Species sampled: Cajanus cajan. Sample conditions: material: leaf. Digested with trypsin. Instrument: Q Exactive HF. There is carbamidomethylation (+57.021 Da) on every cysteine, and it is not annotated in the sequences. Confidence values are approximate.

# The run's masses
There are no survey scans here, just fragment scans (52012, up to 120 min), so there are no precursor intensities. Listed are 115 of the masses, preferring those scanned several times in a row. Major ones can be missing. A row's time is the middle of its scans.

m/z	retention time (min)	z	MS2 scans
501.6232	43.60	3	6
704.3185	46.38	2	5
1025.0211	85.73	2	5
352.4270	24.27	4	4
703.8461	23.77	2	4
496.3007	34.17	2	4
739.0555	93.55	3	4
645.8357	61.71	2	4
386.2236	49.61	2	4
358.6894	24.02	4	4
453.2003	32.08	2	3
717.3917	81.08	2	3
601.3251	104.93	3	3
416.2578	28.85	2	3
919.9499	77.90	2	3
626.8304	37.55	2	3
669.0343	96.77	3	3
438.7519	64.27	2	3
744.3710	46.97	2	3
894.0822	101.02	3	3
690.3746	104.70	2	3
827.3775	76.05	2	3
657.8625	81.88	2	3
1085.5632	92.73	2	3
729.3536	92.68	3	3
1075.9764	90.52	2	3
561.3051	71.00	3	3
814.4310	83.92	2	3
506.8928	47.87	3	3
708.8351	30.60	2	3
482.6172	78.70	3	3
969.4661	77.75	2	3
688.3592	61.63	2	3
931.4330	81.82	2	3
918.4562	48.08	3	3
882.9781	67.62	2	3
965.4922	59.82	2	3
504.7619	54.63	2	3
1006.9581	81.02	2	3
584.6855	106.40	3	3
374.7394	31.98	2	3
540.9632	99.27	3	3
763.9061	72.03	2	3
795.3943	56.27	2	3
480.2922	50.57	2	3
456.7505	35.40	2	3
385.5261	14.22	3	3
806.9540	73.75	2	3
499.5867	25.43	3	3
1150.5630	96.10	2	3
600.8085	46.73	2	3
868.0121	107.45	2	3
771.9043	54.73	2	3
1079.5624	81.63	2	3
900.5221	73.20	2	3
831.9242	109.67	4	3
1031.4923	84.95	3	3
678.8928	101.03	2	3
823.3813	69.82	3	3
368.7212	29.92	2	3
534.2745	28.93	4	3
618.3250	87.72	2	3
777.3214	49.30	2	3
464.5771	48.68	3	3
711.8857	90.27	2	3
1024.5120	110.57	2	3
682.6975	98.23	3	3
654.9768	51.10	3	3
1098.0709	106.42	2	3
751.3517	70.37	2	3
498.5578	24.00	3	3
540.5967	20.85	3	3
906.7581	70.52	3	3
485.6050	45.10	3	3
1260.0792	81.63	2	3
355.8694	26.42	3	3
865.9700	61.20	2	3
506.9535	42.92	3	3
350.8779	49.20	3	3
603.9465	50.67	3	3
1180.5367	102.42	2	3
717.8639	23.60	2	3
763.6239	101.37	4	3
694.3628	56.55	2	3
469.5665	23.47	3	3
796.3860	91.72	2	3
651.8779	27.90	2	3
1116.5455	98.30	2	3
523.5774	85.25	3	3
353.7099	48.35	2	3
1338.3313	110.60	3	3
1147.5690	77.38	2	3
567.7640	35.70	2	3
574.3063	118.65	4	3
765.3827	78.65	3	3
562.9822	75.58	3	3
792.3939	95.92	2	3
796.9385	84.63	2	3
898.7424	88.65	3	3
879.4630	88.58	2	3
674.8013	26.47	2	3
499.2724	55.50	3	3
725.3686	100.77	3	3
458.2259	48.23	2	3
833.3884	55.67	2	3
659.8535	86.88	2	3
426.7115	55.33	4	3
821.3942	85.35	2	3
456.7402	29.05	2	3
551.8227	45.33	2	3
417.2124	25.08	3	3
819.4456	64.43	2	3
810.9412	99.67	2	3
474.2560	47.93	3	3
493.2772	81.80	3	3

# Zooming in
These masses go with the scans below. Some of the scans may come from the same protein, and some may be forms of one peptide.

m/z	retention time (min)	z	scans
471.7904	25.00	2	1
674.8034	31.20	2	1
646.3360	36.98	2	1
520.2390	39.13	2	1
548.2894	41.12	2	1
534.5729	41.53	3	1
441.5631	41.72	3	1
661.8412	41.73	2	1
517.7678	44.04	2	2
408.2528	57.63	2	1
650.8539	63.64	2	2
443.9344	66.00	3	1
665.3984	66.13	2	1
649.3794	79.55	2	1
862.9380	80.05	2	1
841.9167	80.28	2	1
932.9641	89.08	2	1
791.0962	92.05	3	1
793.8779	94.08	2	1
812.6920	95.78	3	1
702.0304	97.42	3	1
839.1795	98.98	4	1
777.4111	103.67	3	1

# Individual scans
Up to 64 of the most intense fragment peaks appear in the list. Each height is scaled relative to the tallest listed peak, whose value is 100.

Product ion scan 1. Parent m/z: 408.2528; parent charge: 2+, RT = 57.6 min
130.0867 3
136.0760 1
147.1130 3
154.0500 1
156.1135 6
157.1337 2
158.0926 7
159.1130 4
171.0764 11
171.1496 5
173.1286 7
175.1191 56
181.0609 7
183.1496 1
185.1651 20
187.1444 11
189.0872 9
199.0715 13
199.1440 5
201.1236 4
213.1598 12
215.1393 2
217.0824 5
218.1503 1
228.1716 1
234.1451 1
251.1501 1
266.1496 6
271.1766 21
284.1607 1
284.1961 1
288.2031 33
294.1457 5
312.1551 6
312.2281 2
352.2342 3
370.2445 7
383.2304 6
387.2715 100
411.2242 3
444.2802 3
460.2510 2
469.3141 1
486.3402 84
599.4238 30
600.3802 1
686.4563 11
Assignment: ESLVVLR
Certainty: near certain, 99%
Close rivals: n/a
Protein: ATP synthase protein MI25 (KK1_047736, A0A151UHJ9)
Fragment annotation: 387.2715 (y3+); 486.3402 (y4+); 175.1191 (y1+); 288.2031 (y2+); 599.4238 (y5+); 271.1766 (y2-NH3+); 185.1651 (LV-CO internal); 199.0715 (b2-H2O+); 213.1598 (LV internal); 686.4563 (y6+); 189.0872 (a2+); 158.0926 (y1-NH3+); 173.1286 (SL-CO internal); 370.2445 (y3-NH3+); 312.1551 (b3-H2O+); 199.1440 (VV internal); 217.0824 (b2+); 171.1496 (VV-CO internal); 201.1236 (SL internal); 411.2242 (b4-H2O+); 312.2281 (LVV internal); 469.3141 (y4-NH3+)

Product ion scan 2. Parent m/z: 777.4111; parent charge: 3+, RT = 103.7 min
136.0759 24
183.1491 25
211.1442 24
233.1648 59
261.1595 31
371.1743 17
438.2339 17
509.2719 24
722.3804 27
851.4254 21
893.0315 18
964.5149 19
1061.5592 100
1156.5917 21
Assignment: FLSYFKPCIIPLEGGVASGFK
Certainty: very likely, 90%
Close rivals: n/a
Protein: Villin-2 (KK1_006290, A0A151U2W9)
Fragment annotation: 1061.5592 (y11+); 233.1648 (a2+); 261.1595 (b2+); 722.3804 (y8+); 183.1491 (IP-CO internal); 509.2719 (y5+); 211.1442 (IP internal); 136.0759 (immonium Y); 1156.5917 (b9+); 851.4254 (y9+); 964.5149 (y10+); 371.1743 (PCI internal); 438.2339 (y4+)

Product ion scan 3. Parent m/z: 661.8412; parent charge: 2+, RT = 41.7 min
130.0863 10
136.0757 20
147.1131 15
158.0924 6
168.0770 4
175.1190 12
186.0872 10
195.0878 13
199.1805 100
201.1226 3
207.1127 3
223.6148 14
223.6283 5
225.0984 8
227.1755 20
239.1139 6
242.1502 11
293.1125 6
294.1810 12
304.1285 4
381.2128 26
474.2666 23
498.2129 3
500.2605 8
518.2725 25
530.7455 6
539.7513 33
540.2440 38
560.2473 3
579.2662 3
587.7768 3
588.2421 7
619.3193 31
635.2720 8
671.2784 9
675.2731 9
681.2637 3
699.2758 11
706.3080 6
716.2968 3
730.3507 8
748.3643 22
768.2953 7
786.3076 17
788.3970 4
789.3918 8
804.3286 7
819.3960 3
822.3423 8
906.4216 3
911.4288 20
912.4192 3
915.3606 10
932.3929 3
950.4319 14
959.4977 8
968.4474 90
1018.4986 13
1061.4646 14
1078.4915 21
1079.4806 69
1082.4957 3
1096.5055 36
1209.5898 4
Assignment: IIQGYETHSFK
Certainty: near certain, 99%
Close rivals: n/a
Protein: Villin-2 (KK1_006290, A0A151U2W9)
Fragment annotation: 199.1805 (a2+); 968.4474 (y8+); 1079.4806 (y9-NH3+); 540.2440 (y9-NH3++); 1096.5055 (y9+); 539.7513 (y9-H2O++); 619.3193 (y5+); 381.2128 (y3+); 518.2725 (y4+); 748.3643 (y6+); 1078.4915 (y9-H2O+); 911.4288 (y7+); 227.1755 (b2+); 136.0757 (immonium Y); 147.1131 (y1+); 950.4319 (y8-H2O+); 294.1810 (y2+); 242.1502 (IQ internal); 186.0872 (QG internal); 130.0863 (y1-NH3+); 730.3507 (y6-H2O+); 500.2605 (y4-H2O+); 225.0984 (HS internal); 158.0924 (QG-CO internal); 239.1139 (TH internal); 293.1125 (YE internal); 1209.5898 (y10+)

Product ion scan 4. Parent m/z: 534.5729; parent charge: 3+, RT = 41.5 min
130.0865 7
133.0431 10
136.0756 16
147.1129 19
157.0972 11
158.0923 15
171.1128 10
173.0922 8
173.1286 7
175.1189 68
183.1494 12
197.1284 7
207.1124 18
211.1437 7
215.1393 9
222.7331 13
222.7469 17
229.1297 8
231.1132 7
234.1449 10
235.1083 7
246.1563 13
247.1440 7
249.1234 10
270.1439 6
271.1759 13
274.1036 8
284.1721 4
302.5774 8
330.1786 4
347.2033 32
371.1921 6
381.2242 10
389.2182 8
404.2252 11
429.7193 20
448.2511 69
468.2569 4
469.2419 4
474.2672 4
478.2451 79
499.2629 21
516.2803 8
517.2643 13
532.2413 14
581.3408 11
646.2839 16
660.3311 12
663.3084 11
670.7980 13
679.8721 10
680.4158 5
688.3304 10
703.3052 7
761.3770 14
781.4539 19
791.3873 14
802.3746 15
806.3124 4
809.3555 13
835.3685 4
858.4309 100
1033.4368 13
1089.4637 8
Assignment: not identified

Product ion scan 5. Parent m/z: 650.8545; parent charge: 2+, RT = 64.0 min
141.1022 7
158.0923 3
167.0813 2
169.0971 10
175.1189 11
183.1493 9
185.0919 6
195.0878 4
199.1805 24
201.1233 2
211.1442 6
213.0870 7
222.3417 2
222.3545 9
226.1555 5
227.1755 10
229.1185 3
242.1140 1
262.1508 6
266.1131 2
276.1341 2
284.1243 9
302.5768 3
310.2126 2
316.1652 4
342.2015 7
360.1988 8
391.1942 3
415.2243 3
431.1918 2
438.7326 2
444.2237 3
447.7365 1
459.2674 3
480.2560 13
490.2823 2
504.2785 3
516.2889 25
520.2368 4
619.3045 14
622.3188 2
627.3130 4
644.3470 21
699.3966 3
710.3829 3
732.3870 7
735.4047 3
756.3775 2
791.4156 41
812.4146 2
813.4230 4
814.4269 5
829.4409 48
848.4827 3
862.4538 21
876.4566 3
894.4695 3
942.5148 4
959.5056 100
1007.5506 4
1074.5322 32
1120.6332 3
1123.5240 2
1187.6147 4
Assignment: ILDPAFQGVGQR
Certainty: near certain, 99%
Close rivals: n/a
Protein: Villin-2 (KK1_006290, A0A151U2W9)
Fragment annotation: 959.5056 (y9+); 791.4156 (y7+); 1074.5322 (y10+); 516.2889 (y5+); 199.1805 (a2+); 862.4538 (y8+); 644.3470 (y6+); 480.2560 (y9++); 175.1189 (y1+); 169.0971 (PA internal); 227.1755 (b2+); 284.1243 (DPA internal); 360.1988 (y3+); 213.0870 (DP internal); 342.2015 (b3+); 141.1022 (PA-CO internal); 185.0919 (DP-CO internal); 1187.6147 (y11+); 316.1652 (PAF internal); 444.2237 (PAFQ internal); 459.2674 (y4+); 158.0923 (y1-NH3+); 229.1185 (LD internal); 431.1918 (DPAF internal); 201.1233 (LD-CO internal); 276.1341 (FQ internal)

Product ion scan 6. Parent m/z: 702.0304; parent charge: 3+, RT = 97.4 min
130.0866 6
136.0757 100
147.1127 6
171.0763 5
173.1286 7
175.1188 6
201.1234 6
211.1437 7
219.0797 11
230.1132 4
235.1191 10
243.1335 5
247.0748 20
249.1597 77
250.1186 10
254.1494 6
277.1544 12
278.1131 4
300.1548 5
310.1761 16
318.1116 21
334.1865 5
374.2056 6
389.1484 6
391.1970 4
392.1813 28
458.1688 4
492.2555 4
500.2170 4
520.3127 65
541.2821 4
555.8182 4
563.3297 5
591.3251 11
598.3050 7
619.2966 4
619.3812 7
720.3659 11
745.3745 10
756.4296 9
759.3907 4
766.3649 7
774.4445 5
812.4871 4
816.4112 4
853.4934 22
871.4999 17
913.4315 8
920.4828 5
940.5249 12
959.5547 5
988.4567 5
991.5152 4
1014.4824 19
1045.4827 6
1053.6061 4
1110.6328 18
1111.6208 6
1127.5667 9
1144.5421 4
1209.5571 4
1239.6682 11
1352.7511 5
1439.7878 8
Assignment: YIDMAASLEGLSPHVPLYK
Certainty: near certain, 99%
Close rivals: n/a
Protein: Villin-2 (KK1_006290, A0A151U2W9)
Fragment annotation: 136.0757 (immonium Y); 249.1597 (a2+); 520.3127 (y4+); 392.1813 (b3+); 853.4934 (y7+); 318.1116 (DMA internal); 247.0748 (DM internal); 1110.6328 (y10+); 310.1761 (y2+); 277.1544 (b2+); 940.5249 (y8+); 1239.6682 (y11+); 219.0797 (DM-CO internal); 235.1191 (PH internal); 1439.7878 (y13+); 173.1286 (SL-CO internal); 619.3812 (y5+); 211.1437 (PL internal); 201.1234 (SL internal); 389.1484 (DMAA internal); 374.2056 (PLY internal); 130.0866 (y1-NH3+); 147.1127 (y1+); 334.1865 (PHV internal); 1352.7511 (y12+); 243.1335 (LE internal); 300.1548 (LEG internal); 555.8182 (y10++); 1053.6061 (y9+); 230.1132 (AAS internal)
Looks chimeric with: NYLTFFCLGNR [z=2] - 175.1188 (y1+); 278.1131 (b2+); 391.1970 (b3+); 619.2966 (y5+); 766.3649 (y6+); 913.4315 (y7+); 1014.4824 (y8+); 1127.5667 (y9+)

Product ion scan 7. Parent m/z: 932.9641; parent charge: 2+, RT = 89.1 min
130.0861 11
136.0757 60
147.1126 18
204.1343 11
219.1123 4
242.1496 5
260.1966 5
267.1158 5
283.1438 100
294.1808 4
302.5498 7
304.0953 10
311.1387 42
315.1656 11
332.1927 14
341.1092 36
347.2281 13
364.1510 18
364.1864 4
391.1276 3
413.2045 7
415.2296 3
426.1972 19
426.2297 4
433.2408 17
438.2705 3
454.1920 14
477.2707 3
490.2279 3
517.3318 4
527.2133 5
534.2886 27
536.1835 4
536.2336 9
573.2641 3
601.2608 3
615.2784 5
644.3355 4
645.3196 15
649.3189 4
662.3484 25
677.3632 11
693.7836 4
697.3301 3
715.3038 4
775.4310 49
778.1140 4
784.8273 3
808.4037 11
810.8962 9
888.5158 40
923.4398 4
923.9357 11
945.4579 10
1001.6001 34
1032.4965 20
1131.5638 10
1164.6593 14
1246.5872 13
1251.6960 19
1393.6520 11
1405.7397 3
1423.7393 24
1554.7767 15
Assignment: FYMGDSYIILQTTQGK
Certainty: near certain, 99%
Close rivals: n/a
Protein: Villin-2 (KK1_006290, A0A151U2W9)
Fragment annotation: 283.1438 (a2+); 136.0757 (immonium Y); 775.4310 (y7+); 311.1387 (b2+); 888.5158 (y8+); 1001.6001 (y9+); 534.2886 (y5+); 662.3484 (y6+); 1423.7393 (y13+); 1251.6960 (y11+); 147.1126 (y1+); 433.2408 (y4+); 645.3196 (y6-NH3+); 1554.7767 (y14+); 1164.6593 (y10+); 332.1927 (y3+); 204.1343 (y2+); 315.1656 (y3-NH3+); 130.0861 (y1-NH3+); 304.0953 (MGD internal); 242.1496 (LQ internal); 364.1864 (SYI internal); 644.3355 (y6-H2O+); 415.2296 (y4-H2O+); 477.2707 (SYII internal); 391.1276 (MGDS internal); 1405.7397 (y13-H2O+)

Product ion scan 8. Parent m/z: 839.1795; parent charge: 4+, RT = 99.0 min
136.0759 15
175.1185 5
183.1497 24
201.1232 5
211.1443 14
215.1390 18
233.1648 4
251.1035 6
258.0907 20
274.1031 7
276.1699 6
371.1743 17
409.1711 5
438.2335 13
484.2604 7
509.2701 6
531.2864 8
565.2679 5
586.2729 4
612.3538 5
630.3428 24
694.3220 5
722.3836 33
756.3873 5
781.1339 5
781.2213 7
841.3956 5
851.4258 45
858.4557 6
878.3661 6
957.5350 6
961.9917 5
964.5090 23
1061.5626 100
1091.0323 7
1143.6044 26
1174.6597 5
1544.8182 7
Relative to scan 2, the neutral mass is about 1023.48 Da heavier. The peaks in common include scan 2's y4+, y5+, y8+, y9+, y10+ and y11+.
Assignment: EIQGHESDKFLSYFKPCIIPLEGGVASGFK
Certainty: very likely, 90%
Close rivals: n/a
Protein: Villin-2 (KK1_006290, A0A151U2W9)
Fragment annotation: 1061.5626 (y11+); 851.4258 (y9+); 722.3836 (y8+); 183.1497 (IP-CO internal); 964.5090 (y10+); 258.0907 (PC internal); 215.1390 (a2+); 371.1743 (PCI internal); 136.0759 (immonium Y); 211.1443 (IP internal); 438.2335 (y4+); 531.2864 (y11++); 1544.8182 (y15+); 484.2604 (PCII internal); 276.1699 (y2-H2O+); 878.3661 (b8-H2O+); 509.2701 (y5+); 858.4557 (y23+++); 251.1035 (SY internal); 565.2679 (b5+); 694.3220 (b6+); 201.1232 (LS internal); 1174.6597 (y12+); 841.3956 (b14++); 586.2729 (b10++)

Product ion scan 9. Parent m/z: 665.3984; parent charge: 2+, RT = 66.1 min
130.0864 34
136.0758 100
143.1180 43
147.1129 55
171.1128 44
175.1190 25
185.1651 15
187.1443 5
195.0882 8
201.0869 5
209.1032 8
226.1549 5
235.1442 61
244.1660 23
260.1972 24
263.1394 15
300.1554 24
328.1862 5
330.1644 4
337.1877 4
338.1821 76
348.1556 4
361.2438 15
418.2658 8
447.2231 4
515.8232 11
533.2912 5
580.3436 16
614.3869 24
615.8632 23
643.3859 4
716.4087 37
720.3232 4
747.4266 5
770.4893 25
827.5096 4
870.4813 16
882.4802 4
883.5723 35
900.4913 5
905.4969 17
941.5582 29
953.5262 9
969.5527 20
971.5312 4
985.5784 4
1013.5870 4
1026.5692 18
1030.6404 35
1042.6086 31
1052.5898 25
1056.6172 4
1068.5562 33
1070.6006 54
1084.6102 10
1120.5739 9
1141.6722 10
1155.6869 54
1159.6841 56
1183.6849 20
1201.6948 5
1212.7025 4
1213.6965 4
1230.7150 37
Assignment: VAEFLRPGVTLK
Certainty: near certain, 99%
Close rivals: n/a
Protein: Villin-2 (KK1_006290, A0A151U2W9)
Fragment annotation: 1159.6841 (y10+); 147.1129 (y1+); 1070.6006 (b10+); 1155.6869 (a11+); 171.1128 (b2+); 143.1180 (a2+); 716.4087 (b6+); 1230.7150 (y11+); 883.5723 (y8+); 1030.6404 (y9+); 130.0864 (y1-NH3+); 1042.6086 (a10+); 941.5582 (a9+); 770.4893 (y7+); 1052.5898 (b10-H2O+); 260.1972 (y2+); 300.1554 (b3+); 614.3869 (y6+); 615.8632 (y11++); 1183.6849 (b11+); 969.5527 (b9+); 580.3436 (y10++); 870.4813 (b8+); 361.2438 (y3+); 515.8232 (y9++); 1141.6722 (y10-H2O+); 201.0869 (AE internal); 348.1556 (AEF internal); 447.2231 (b4+); 1213.6965 (y11-NH3+); 1212.7025 (y11-H2O+)

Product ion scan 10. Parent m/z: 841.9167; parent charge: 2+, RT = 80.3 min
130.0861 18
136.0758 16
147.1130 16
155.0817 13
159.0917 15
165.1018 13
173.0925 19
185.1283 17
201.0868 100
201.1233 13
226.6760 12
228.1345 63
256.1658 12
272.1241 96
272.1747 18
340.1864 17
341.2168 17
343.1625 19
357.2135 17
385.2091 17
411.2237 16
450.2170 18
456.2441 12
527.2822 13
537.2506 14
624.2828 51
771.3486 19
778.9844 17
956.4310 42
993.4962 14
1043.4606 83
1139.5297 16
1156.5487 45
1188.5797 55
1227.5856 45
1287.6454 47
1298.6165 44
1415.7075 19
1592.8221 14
Assignment: AEALAALSNAFSSSSEK
Certainty: near certain, 99%
Close rivals: n/a
Protein: Villin-2 (KK1_006290, A0A151U2W9)
Fragment annotation: 201.0868 (b2+); 272.1241 (b3+); 1043.4606 (y10+); 624.2828 (y6+); 1156.5487 (y11+); 1227.5856 (y12+); 1298.6165 (y13+); 956.4310 (y9+); 173.0925 (a2+); 771.3486 (y7+); 130.0861 (y1-NH3+); 450.2170 (y4+); 185.1283 (AL internal); 385.2091 (b4+); 357.2135 (a4+); 147.1130 (y1+); 1139.5297 (y11-NH3+); 537.2506 (y5+); 201.1233 (LS internal); 527.2822 (b6+); 456.2441 (b5+); 256.1658 (ALA internal)

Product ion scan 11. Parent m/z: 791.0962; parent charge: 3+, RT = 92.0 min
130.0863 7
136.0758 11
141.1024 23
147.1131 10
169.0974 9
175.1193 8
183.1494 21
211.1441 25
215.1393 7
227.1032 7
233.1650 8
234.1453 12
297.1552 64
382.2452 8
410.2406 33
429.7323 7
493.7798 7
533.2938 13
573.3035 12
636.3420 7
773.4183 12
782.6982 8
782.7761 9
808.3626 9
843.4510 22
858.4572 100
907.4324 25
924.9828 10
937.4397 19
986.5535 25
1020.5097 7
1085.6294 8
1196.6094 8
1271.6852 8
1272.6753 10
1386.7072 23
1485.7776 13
Assignment: IPAQLYSIVDGEVKPVEGELSK
Certainty: near certain, 99%
Close rivals: n/a
Protein: Villin-2 (KK1_006290, A0A151U2W9)
Fragment annotation: 858.4572 (y8+); 297.1552 (PAQ internal); 410.2406 (b4+); 986.5535 (y9+); 211.1441 (b2+); 141.1024 (PA-CO internal); 1386.7072 (y13+); 843.4510 (y16++); 183.1494 (a2+); 1485.7776 (y14+); 533.2938 (y5+); 773.4183 (b7+); 573.3035 (PAQLY internal); 234.1453 (y2+); 136.0758 (immonium Y); 147.1131 (y1+); 924.9828 (y17++); 169.0974 (PA internal); 382.2452 (a4+); 1085.6294 (y10+); 1271.6852 (y12+); 636.3420 (y12++); 130.0863 (y1-NH3+); 493.7798 (y9++); 429.7323 (y8++)

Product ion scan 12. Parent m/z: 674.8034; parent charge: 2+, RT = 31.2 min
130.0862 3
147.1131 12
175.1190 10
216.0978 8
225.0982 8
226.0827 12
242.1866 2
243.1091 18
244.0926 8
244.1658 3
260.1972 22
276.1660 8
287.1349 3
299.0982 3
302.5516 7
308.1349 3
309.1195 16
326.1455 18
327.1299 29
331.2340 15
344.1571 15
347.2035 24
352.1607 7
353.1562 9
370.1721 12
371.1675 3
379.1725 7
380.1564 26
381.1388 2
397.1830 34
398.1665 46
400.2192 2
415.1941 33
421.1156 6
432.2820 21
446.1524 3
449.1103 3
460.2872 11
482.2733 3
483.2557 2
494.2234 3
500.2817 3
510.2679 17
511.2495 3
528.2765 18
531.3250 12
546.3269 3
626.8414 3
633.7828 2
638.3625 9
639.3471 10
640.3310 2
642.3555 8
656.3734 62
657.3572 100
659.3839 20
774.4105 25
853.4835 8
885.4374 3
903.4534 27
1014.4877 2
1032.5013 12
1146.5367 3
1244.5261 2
Assignment: DSNEEDQAIATR
Certainty: near certain, 99%
Close rivals: n/a
Protein: Villin-2 (KK1_006290, A0A151U2W9)
Fragment annotation: 903.4534 (y8+); 774.4105 (y7+); 347.2035 (y3+); 659.3839 (y6+); 531.3250 (y5+); 1032.5013 (y9+); 460.2872 (y4+); 175.1190 (y1+); 642.3555 (y6-NH3+); 276.1660 (y2+); 1146.5367 (y10+); 299.0982 (b3-H2O+); 885.4374 (y8-H2O+); 446.1524 (b4+); 1014.4877 (y9-H2O+)

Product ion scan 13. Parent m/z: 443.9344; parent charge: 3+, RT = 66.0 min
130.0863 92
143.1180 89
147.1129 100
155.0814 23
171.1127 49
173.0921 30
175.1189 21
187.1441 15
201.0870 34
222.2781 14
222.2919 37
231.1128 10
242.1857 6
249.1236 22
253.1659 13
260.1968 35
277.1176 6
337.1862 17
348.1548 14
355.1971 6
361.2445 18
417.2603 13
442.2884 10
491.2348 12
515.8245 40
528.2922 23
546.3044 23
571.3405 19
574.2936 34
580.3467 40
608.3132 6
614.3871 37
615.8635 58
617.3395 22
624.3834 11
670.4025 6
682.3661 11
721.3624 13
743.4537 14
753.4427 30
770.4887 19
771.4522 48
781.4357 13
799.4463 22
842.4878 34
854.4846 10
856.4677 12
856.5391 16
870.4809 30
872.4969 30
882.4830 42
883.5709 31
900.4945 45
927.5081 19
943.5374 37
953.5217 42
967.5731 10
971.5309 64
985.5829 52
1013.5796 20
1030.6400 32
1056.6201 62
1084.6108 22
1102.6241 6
The same neutral mass as scan 9, at another charge and at about the same time. Recurring here: scan 9's y3+, y6+, y7+, y8+, y9+, y9++, y10++ and y11++.
Assignment: VAEFLRPGVTLK
Certainty: near certain, 99%
Close rivals: n/a
Protein: Villin-2 (KK1_006290, A0A151U2W9)
Fragment annotation: 147.1129 (y1+); 130.0863 (y1-NH3+); 143.1180 (a2+); 615.8635 (y11++); 171.1127 (b2+); 580.3467 (y10++); 515.8245 (y9++); 614.3871 (y6+); 260.1968 (y2+); 842.4878 (a8+); 1030.6400 (y9+); 883.5709 (y8+); 870.4809 (b8+); 546.3044 (EFLR internal); 571.3405 (y10-H2O++); 770.4887 (y7+); 361.2445 (y3+); 348.1548 (AEF internal); 417.2603 (FLR internal); 442.2884 (y8++); 355.1971 (PGVT internal); 242.1857 (y2-H2O+)

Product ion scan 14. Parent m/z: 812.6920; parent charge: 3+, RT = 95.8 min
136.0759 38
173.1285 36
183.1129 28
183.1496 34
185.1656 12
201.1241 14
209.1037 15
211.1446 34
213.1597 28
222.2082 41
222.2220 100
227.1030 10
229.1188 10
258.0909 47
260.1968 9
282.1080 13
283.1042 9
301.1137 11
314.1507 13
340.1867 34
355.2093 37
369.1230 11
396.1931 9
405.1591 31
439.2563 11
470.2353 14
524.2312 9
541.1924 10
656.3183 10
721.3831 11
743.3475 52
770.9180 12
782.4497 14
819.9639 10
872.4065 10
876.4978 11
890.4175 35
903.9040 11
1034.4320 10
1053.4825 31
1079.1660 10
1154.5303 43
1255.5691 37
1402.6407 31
Assignment: VTEGNEPCFFTTYFSWDHAK
Certainty: near certain, 99%
Close rivals: n/a
Protein: Villin-2 (KK1_006290, A0A151U2W9)
Fragment annotation: 743.3475 (y6+); 258.0909 (PC internal); 1154.5303 (y9+); 136.0759 (immonium Y); 355.2093 (y3+); 1255.5691 (y10+); 173.1285 (a2+); 890.4175 (y7+); 405.1591 (PCF internal); 1053.4825 (y8+); 1402.6407 (y11+); 183.1129 (b2-H2O+); 209.1037 (HA internal); 201.1241 (b2+); 470.2353 (y4+); 903.9040 (y14++); 301.1137 (EGN internal); 656.3183 (y5+); 1034.4320 (b9+); 872.4065 (y7-H2O+); 227.1030 (EP internal); 283.1042 (EGN-H2O internal); 396.1931 (FFT internal)

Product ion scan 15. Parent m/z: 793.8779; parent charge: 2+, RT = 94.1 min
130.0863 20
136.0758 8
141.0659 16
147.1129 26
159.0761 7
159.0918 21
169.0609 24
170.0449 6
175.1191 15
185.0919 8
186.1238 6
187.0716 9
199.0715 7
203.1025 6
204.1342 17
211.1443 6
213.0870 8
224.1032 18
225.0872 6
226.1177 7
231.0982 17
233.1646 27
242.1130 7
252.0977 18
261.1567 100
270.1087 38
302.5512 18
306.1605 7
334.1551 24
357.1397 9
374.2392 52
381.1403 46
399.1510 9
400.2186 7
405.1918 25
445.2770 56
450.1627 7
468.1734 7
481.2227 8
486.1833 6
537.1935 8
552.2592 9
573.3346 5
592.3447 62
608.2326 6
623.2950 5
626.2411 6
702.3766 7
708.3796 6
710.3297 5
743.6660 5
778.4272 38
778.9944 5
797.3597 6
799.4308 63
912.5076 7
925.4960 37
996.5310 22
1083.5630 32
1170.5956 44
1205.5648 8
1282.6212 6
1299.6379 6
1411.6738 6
Assignment: EGTESSAFWFAIGGK
Certainty: near certain, 99%
Close rivals: n/a
Protein: Villin-2 (KK1_006290, A0A151U2W9)
Fragment annotation: 261.1567 (y3+); 592.3447 (y6+); 445.2770 (y5+); 374.2392 (y4+); 1170.5956 (y11+); 778.4272 (y7+); 270.1087 (b3-H2O+); 925.4960 (y8+); 1083.5630 (y10+); 147.1129 (y1+); 405.1918 (AFW internal); 169.0609 (b2-H2O+); 334.1551 (FW internal); 996.5310 (y9+); 159.0918 (immonium W); 130.0863 (y1-NH3+); 231.0982 (TE internal); 204.1342 (y2+); 187.0716 (b2+); 399.1510 (b4-H2O+); 552.2592 (AFWF internal); 481.2227 (FWF internal); 213.0870 (TE-H2O internal); 159.0761 (a2+); 306.1605 (FW-CO internal); 203.1025 (TE-CO internal); 1299.6379 (y12+); 186.1238 (y2-H2O+); 486.1833 (b5-H2O+); 1282.6212 (y12-NH3+)

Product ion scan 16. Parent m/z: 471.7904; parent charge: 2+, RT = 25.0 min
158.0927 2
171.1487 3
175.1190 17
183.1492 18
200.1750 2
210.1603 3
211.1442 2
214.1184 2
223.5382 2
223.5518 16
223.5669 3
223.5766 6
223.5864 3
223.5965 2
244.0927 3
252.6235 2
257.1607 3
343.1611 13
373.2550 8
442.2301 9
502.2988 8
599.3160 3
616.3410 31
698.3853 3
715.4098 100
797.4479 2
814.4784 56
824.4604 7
Assignment: KVVNEVVR
Certainty: near certain, 99%
Close rivals: n/a
Protein: Villin-2 (KK1_006290, A0A151U2W9)
Fragment annotation: 715.4098 (y6+); 814.4784 (y7+); 616.3410 (y5+); 175.1190 (y1+); 343.1611 (VNE internal); 442.2301 (VVNE internal); 373.2550 (y3+); 502.2988 (y4+); 210.1603 (b2-H2O+); 244.0927 (NE internal); 599.3160 (y5-NH3+); 257.1607 (y2-NH3+); 698.3853 (y6-NH3+); 200.1750 (a2+); 211.1442 (b2-NH3+); 158.0927 (y1-NH3+); 797.4479 (y7-NH3+); 214.1184 (VN internal)

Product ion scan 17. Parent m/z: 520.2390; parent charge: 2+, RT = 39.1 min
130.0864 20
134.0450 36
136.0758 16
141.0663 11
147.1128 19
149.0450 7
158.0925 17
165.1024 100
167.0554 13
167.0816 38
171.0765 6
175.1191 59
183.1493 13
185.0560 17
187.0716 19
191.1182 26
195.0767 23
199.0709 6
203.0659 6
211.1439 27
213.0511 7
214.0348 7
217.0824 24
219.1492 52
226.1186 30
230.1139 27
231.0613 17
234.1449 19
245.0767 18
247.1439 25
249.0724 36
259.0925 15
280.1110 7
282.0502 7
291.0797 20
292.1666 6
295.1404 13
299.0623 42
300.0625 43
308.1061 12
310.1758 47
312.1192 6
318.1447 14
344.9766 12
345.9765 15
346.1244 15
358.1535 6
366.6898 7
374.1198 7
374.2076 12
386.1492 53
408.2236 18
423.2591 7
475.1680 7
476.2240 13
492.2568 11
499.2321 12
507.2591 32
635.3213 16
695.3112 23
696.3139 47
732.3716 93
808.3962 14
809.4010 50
Assignment: FCPQCISK
Certainty: likely, 80%
Close rivals: n/a
Protein: ATP synthase protein MI25 (KK1_047736, A0A151UHJ9), if the peptide is right
Fragment annotation: 732.3716 (y6+); 507.2591 (y4+); 130.0864 (y1-NH3+); 234.1449 (y2+); 147.1128 (y1+); 635.3213 (y5+); 308.1061 (b2+); 366.6898 (y6++); 280.1110 (a2+)

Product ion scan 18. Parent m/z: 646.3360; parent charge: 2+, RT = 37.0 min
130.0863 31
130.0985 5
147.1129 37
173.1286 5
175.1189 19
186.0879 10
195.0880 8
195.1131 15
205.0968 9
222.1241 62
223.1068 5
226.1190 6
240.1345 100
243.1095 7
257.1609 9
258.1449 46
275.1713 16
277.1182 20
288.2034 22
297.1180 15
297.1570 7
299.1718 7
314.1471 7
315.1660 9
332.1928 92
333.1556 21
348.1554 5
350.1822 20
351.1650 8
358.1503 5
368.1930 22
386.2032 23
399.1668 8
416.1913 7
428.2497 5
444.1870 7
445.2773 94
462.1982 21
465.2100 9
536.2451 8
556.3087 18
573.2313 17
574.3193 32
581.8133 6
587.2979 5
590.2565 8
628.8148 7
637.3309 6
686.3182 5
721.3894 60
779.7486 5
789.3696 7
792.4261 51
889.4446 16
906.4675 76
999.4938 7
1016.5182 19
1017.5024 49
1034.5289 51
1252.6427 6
Assignment: EKQNAFEIGQK
Certainty: near certain, 99%
Close rivals: n/a
Protein: Villin-2 (KK1_006290, A0A151U2W9)
Fragment annotation: 240.1345 (b2-H2O+); 445.2773 (y4+); 332.1928 (y3+); 906.4675 (y8+); 721.3894 (y6+); 1034.5289 (y9+); 792.4261 (y7+); 1017.5024 (b9+); 258.1449 (b2+); 147.1129 (y1+); 574.3193 (y5+); 130.0863 (y1-NH3+); 386.2032 (b3+); 368.1930 (b3-H2O+); 462.1982 (NAFE internal); 333.1556 (NAF internal); 277.1182 (FE internal); 1016.5182 (y9-H2O+); 556.3087 (y5-H2O+); 275.1713 (y2+); 889.4446 (y8-NH3+); 186.0879 (NA internal); 257.1609 (y2-H2O+); 315.1660 (y3-NH3+); 351.1650 (b6-NH3++); 243.1095 (QN internal); 314.1471 (QNA internal); 299.1718 (IGQ internal); 999.4938 (b9-H2O+); 637.3309 (parent-H2O++); 581.8133 (y10++); 348.1554 (AFE internal); 428.2497 (y4-NH3+)

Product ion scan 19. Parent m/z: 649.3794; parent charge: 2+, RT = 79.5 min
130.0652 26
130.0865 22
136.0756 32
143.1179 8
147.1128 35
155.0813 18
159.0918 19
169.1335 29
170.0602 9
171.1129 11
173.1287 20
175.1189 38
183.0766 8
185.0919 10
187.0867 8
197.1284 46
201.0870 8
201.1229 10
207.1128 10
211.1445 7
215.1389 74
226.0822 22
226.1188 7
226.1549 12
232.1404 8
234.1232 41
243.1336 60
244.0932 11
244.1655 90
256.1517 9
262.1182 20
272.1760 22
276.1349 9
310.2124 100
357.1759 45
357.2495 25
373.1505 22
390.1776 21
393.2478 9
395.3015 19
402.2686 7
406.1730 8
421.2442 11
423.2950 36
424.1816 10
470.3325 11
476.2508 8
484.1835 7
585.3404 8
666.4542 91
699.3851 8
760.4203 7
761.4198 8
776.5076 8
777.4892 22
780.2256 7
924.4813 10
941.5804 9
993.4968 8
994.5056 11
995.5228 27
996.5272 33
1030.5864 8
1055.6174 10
Assignment: IENFQPVLLPK
Certainty: near certain, 99%
Close rivals: n/a
Protein: Villin-2 (KK1_006290, A0A151U2W9)
Fragment annotation: 310.2124 (PVL internal); 666.4542 (y6+); 244.1655 (y2+); 215.1389 (a2+); 243.1336 (b2+); 357.1759 (b3+); 423.2950 (PVLL internal); 147.1128 (y1+); 357.2495 (y3+); 777.4892 (y7-NH3+); 130.0865 (y1-NH3+); 390.1776 (NFQ internal); 226.1549 (y2-H2O+); 470.3325 (y4+); 1055.6174 (y9+); 924.4813 (b8-NH3+); 941.5804 (y8+)

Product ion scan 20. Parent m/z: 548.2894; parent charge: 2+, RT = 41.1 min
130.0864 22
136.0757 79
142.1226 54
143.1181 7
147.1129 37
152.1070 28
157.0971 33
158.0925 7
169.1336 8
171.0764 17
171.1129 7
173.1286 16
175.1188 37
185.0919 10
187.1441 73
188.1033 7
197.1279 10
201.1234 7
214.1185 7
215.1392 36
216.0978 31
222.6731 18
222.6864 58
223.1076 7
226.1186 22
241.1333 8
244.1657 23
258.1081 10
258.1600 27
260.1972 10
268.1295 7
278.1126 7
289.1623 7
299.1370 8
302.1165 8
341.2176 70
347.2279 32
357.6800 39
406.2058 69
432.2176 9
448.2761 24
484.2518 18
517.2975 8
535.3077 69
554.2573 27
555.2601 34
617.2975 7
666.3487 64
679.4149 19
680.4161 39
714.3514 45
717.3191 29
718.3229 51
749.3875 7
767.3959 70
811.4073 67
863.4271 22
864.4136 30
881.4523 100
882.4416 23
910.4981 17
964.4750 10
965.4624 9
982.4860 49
Assignment: LTNTMSTSLK
Certainty: near certain, 99%
Close rivals: n/a
Protein: Villin-2 (KK1_006290, A0A151U2W9)
Fragment annotation: 187.1441 (a2+); 767.3959 (y7+); 535.3077 (y5+); 666.3487 (y6+); 982.4860 (y9+); 147.1129 (y1+); 215.1392 (b2+); 347.2279 (y3+); 864.4136 (y8-NH3+); 448.2761 (y4+); 863.4271 (y8-H2O+); 130.0864 (y1-NH3+); 260.1972 (y2+); 964.4750 (y9-H2O+); 197.1279 (b2-H2O+); 965.4624 (y9-NH3+); 432.2176 (y8-H2O++); 517.2975 (y5-H2O+); 749.3875 (y7-H2O+)

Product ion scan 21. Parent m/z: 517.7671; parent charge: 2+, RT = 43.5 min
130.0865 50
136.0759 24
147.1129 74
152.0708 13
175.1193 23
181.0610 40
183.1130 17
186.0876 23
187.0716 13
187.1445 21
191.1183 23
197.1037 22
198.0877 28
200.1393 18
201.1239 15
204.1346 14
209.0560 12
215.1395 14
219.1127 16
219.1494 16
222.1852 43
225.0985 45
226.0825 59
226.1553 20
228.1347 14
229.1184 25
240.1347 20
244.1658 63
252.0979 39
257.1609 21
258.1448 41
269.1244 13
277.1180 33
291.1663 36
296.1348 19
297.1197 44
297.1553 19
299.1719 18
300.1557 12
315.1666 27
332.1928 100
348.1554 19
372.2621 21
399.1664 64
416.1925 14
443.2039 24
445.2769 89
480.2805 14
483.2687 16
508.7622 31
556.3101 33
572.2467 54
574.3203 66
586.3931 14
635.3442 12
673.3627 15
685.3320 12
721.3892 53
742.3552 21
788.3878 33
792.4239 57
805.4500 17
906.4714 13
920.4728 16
Relative to scan 18, this peptide measures about 257.14 Da lighter. Recurring here: that scan's y1+, y3+, y4+, y5+, y6+, y7+ and y8+.
Assignment: QNAFEIGQK
Certainty: near certain, 99%
Close rivals: n/a
Protein: Villin-2 (KK1_006290, A0A151U2W9)
Fragment annotation: 332.1928 (y3+); 445.2769 (y4+); 147.1129 (y1+); 574.3203 (y5+); 226.0825 (b2-NH3+); 792.4239 (y7+); 572.2467 (b5-H2O+); 721.3892 (y6+); 130.0865 (y1-NH3+); 225.0985 (b2-H2O+); 297.1197 (b3-NH3+); 258.1448 (y2-NH3+); 277.1180 (FE internal); 556.3101 (y5-H2O+); 508.7622 (parent-H2O++); 315.1666 (y3-NH3+); 443.2039 (b4-H2O+); 186.0876 (NA internal); 191.1183 (AF-CO internal); 742.3552 (b7-H2O+); 257.1609 (y2-H2O+); 348.1554 (AFE internal); 296.1348 (b3-H2O+); 299.1719 (IGQ internal); 219.1127 (AF internal); 906.4714 (y8+); 300.1557 (EIG internal); 685.3320 (b6-H2O+)

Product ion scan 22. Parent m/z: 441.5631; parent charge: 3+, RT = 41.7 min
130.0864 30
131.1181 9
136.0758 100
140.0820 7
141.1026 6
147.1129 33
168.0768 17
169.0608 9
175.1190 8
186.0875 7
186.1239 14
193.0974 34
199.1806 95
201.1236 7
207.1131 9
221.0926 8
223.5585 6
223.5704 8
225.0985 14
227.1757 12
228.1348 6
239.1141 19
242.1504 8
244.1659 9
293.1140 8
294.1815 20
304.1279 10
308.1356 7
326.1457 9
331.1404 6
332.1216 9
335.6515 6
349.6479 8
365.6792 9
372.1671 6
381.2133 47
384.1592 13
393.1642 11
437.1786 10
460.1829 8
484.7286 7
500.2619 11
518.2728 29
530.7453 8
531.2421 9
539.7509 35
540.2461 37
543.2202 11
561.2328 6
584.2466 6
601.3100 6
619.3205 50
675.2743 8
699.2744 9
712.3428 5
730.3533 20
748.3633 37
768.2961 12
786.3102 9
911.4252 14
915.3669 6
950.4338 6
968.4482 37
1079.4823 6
The same neutral mass as scan 3, at another charge and at about the same time. Recurring here: that scan's y1+, y2+, y3+, y4+, y5+, y6+, y7+ and y8+.
Assignment: IIQGYETHSFK
Certainty: near certain, 99%
Close rivals: n/a
Protein: Villin-2 (KK1_006290, A0A151U2W9)
Fragment annotation: 136.0758 (immonium Y); 199.1806 (a2+); 619.3205 (y5+); 381.2133 (y3+); 540.2461 (y9-NH3++); 968.4482 (y8+); 748.3633 (y6+); 539.7509 (y9-H2O++); 193.0974 (GY-CO internal); 147.1129 (y1+); 130.0864 (y1-NH3+); 518.2728 (y4+); 730.3533 (y6-H2O+); 294.1815 (y2+); 239.1141 (TH internal); 225.0985 (HS internal); 911.4252 (y7+); 227.1757 (b2+); 500.2619 (y4-H2O+); 365.6792 (y6-H2O++); 326.1457 (THS internal); 221.0926 (GY internal); 242.1504 (IQ internal); 293.1140 (YE internal); 484.7286 (y8++); 186.0875 (QG internal); 308.1356 (THS-H2O internal); 950.4338 (y8-H2O+); 601.3100 (y5-H2O+); 1079.4823 (y9-NH3+); 372.1671 (HSF internal)

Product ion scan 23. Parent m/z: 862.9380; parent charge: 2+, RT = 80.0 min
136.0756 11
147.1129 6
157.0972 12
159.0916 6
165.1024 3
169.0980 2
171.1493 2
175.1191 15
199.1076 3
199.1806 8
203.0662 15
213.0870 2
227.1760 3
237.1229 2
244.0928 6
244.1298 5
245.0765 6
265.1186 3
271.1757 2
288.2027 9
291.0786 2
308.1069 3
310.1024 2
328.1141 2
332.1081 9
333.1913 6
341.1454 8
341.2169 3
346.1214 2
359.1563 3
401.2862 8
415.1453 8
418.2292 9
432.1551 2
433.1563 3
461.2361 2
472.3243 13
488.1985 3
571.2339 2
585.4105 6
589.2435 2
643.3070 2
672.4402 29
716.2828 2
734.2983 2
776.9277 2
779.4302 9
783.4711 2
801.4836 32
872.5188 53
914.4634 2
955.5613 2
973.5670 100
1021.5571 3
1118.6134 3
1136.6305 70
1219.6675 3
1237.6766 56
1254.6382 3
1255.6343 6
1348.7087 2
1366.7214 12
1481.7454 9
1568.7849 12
Assignment: GVSDETYTAESIALIR
Certainty: near certain, 99%
Close rivals: n/a
Protein: Villin-2 (KK1_006290, A0A151U2W9)
Fragment annotation: 973.5670 (y9+); 1136.6305 (y10+); 1237.6766 (y11+); 872.5188 (y8+); 801.4836 (y7+); 672.4402 (y6+); 175.1191 (y1+); 203.0662 (SD internal); 472.3243 (y4+); 1366.7214 (y12+); 157.0972 (b2+); 1568.7849 (y14+); 136.0756 (immonium Y); 1481.7454 (y13+); 288.2027 (y2+); 332.1081 (SDE internal); 341.1454 (b4-H2O+); 401.2862 (y3+); 245.0765 (DE internal); 585.4105 (y5+); 244.1298 (b3+); 433.1563 (SDET internal); 1118.6134 (y10-H2O+); 1219.6675 (y11-H2O+); 265.1186 (TY internal); 488.1985 (b5+); 359.1563 (b4+); 1348.7087 (y12-H2O+); 783.4711 (y7-H2O+); 955.5613 (y9-H2O+); 734.2983 (b7-H2O+); 271.1757 (y2-NH3+); 328.1141 (DET-H2O internal); 571.2339 (b6-H2O+); 346.1214 (DET internal); 589.2435 (b6+); 237.1229 (TY-CO internal)
Looks chimeric with: IINEPTAASLAYGFEK [z=2] - 147.1129 (y1+); 227.1760 (b2+); 341.2169 (b3+); 643.3070 (y5+); 914.4634 (y8+); 1254.6382 (y12+)

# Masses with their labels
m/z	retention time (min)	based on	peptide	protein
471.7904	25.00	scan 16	KVVNEVVR	Villin-2 (A0A151U2W9)
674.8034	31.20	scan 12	DSNEEDQAIATR	Villin-2 (A0A151U2W9)
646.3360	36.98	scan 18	EKQNAFEIGQK	Villin-2 (A0A151U2W9)
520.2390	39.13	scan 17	FCPQCISK (uncertain)	ATP synthase protein MI25 (A0A151UHJ9), if the peptide is right
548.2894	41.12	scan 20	LTNTMSTSLK	Villin-2 (A0A151U2W9)
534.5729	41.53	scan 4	unknown	-
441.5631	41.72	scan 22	IIQGYETHSFK	Villin-2 (A0A151U2W9)
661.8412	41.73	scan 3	IIQGYETHSFK	Villin-2 (A0A151U2W9)
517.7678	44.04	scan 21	QNAFEIGQK	Villin-2 (A0A151U2W9)
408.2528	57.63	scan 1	ESLVVLR	ATP synthase protein MI25 (A0A151UHJ9)
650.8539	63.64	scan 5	ILDPAFQGVGQR	Villin-2 (A0A151U2W9)
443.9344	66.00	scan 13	VAEFLRPGVTLK	Villin-2 (A0A151U2W9)
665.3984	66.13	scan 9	VAEFLRPGVTLK	Villin-2 (A0A151U2W9)
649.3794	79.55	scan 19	IENFQPVLLPK	Villin-2 (A0A151U2W9)
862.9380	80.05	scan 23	GVSDETYTAESIALIR	Villin-2 (A0A151U2W9)
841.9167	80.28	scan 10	AEALAALSNAFSSSSEK	Villin-2 (A0A151U2W9)
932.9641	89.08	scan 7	FYMGDSYIILQTTQGK	Villin-2 (A0A151U2W9)
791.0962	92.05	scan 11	IPAQLYSIVDGEVKPVEGELSK	Villin-2 (A0A151U2W9)
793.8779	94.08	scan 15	EGTESSAFWFAIGGK	Villin-2 (A0A151U2W9)
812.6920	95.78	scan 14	VTEGNEPCFFTTYFSWDHAK	Villin-2 (A0A151U2W9)
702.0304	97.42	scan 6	YIDMAASLEGLSPHVPLYK	Villin-2 (A0A151U2W9)
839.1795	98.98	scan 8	EIQGHESDKFLSYFKPCIIPLEGGVASGFK	Villin-2 (A0A151U2W9)
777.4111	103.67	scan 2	FLSYFKPCIIPLEGGVASGFK	Villin-2 (A0A151U2W9)

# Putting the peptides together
- Scans 2, 3, 5, 6, 7, 8, 9, 10, 11, 12, 13, 14, 15, 16, 18, 19, 20, 21, 22 and 23: 18 peptides of Villin-2 (KK1_006290, A0A151U2W9). These scans cover residues 7-18, 26-36, 42-57, 101-130, 252-273, 328-338, 440-461, 504-519, 573-584, 588-602, 609-616, 669-718 and 756-772 of its 969 residues.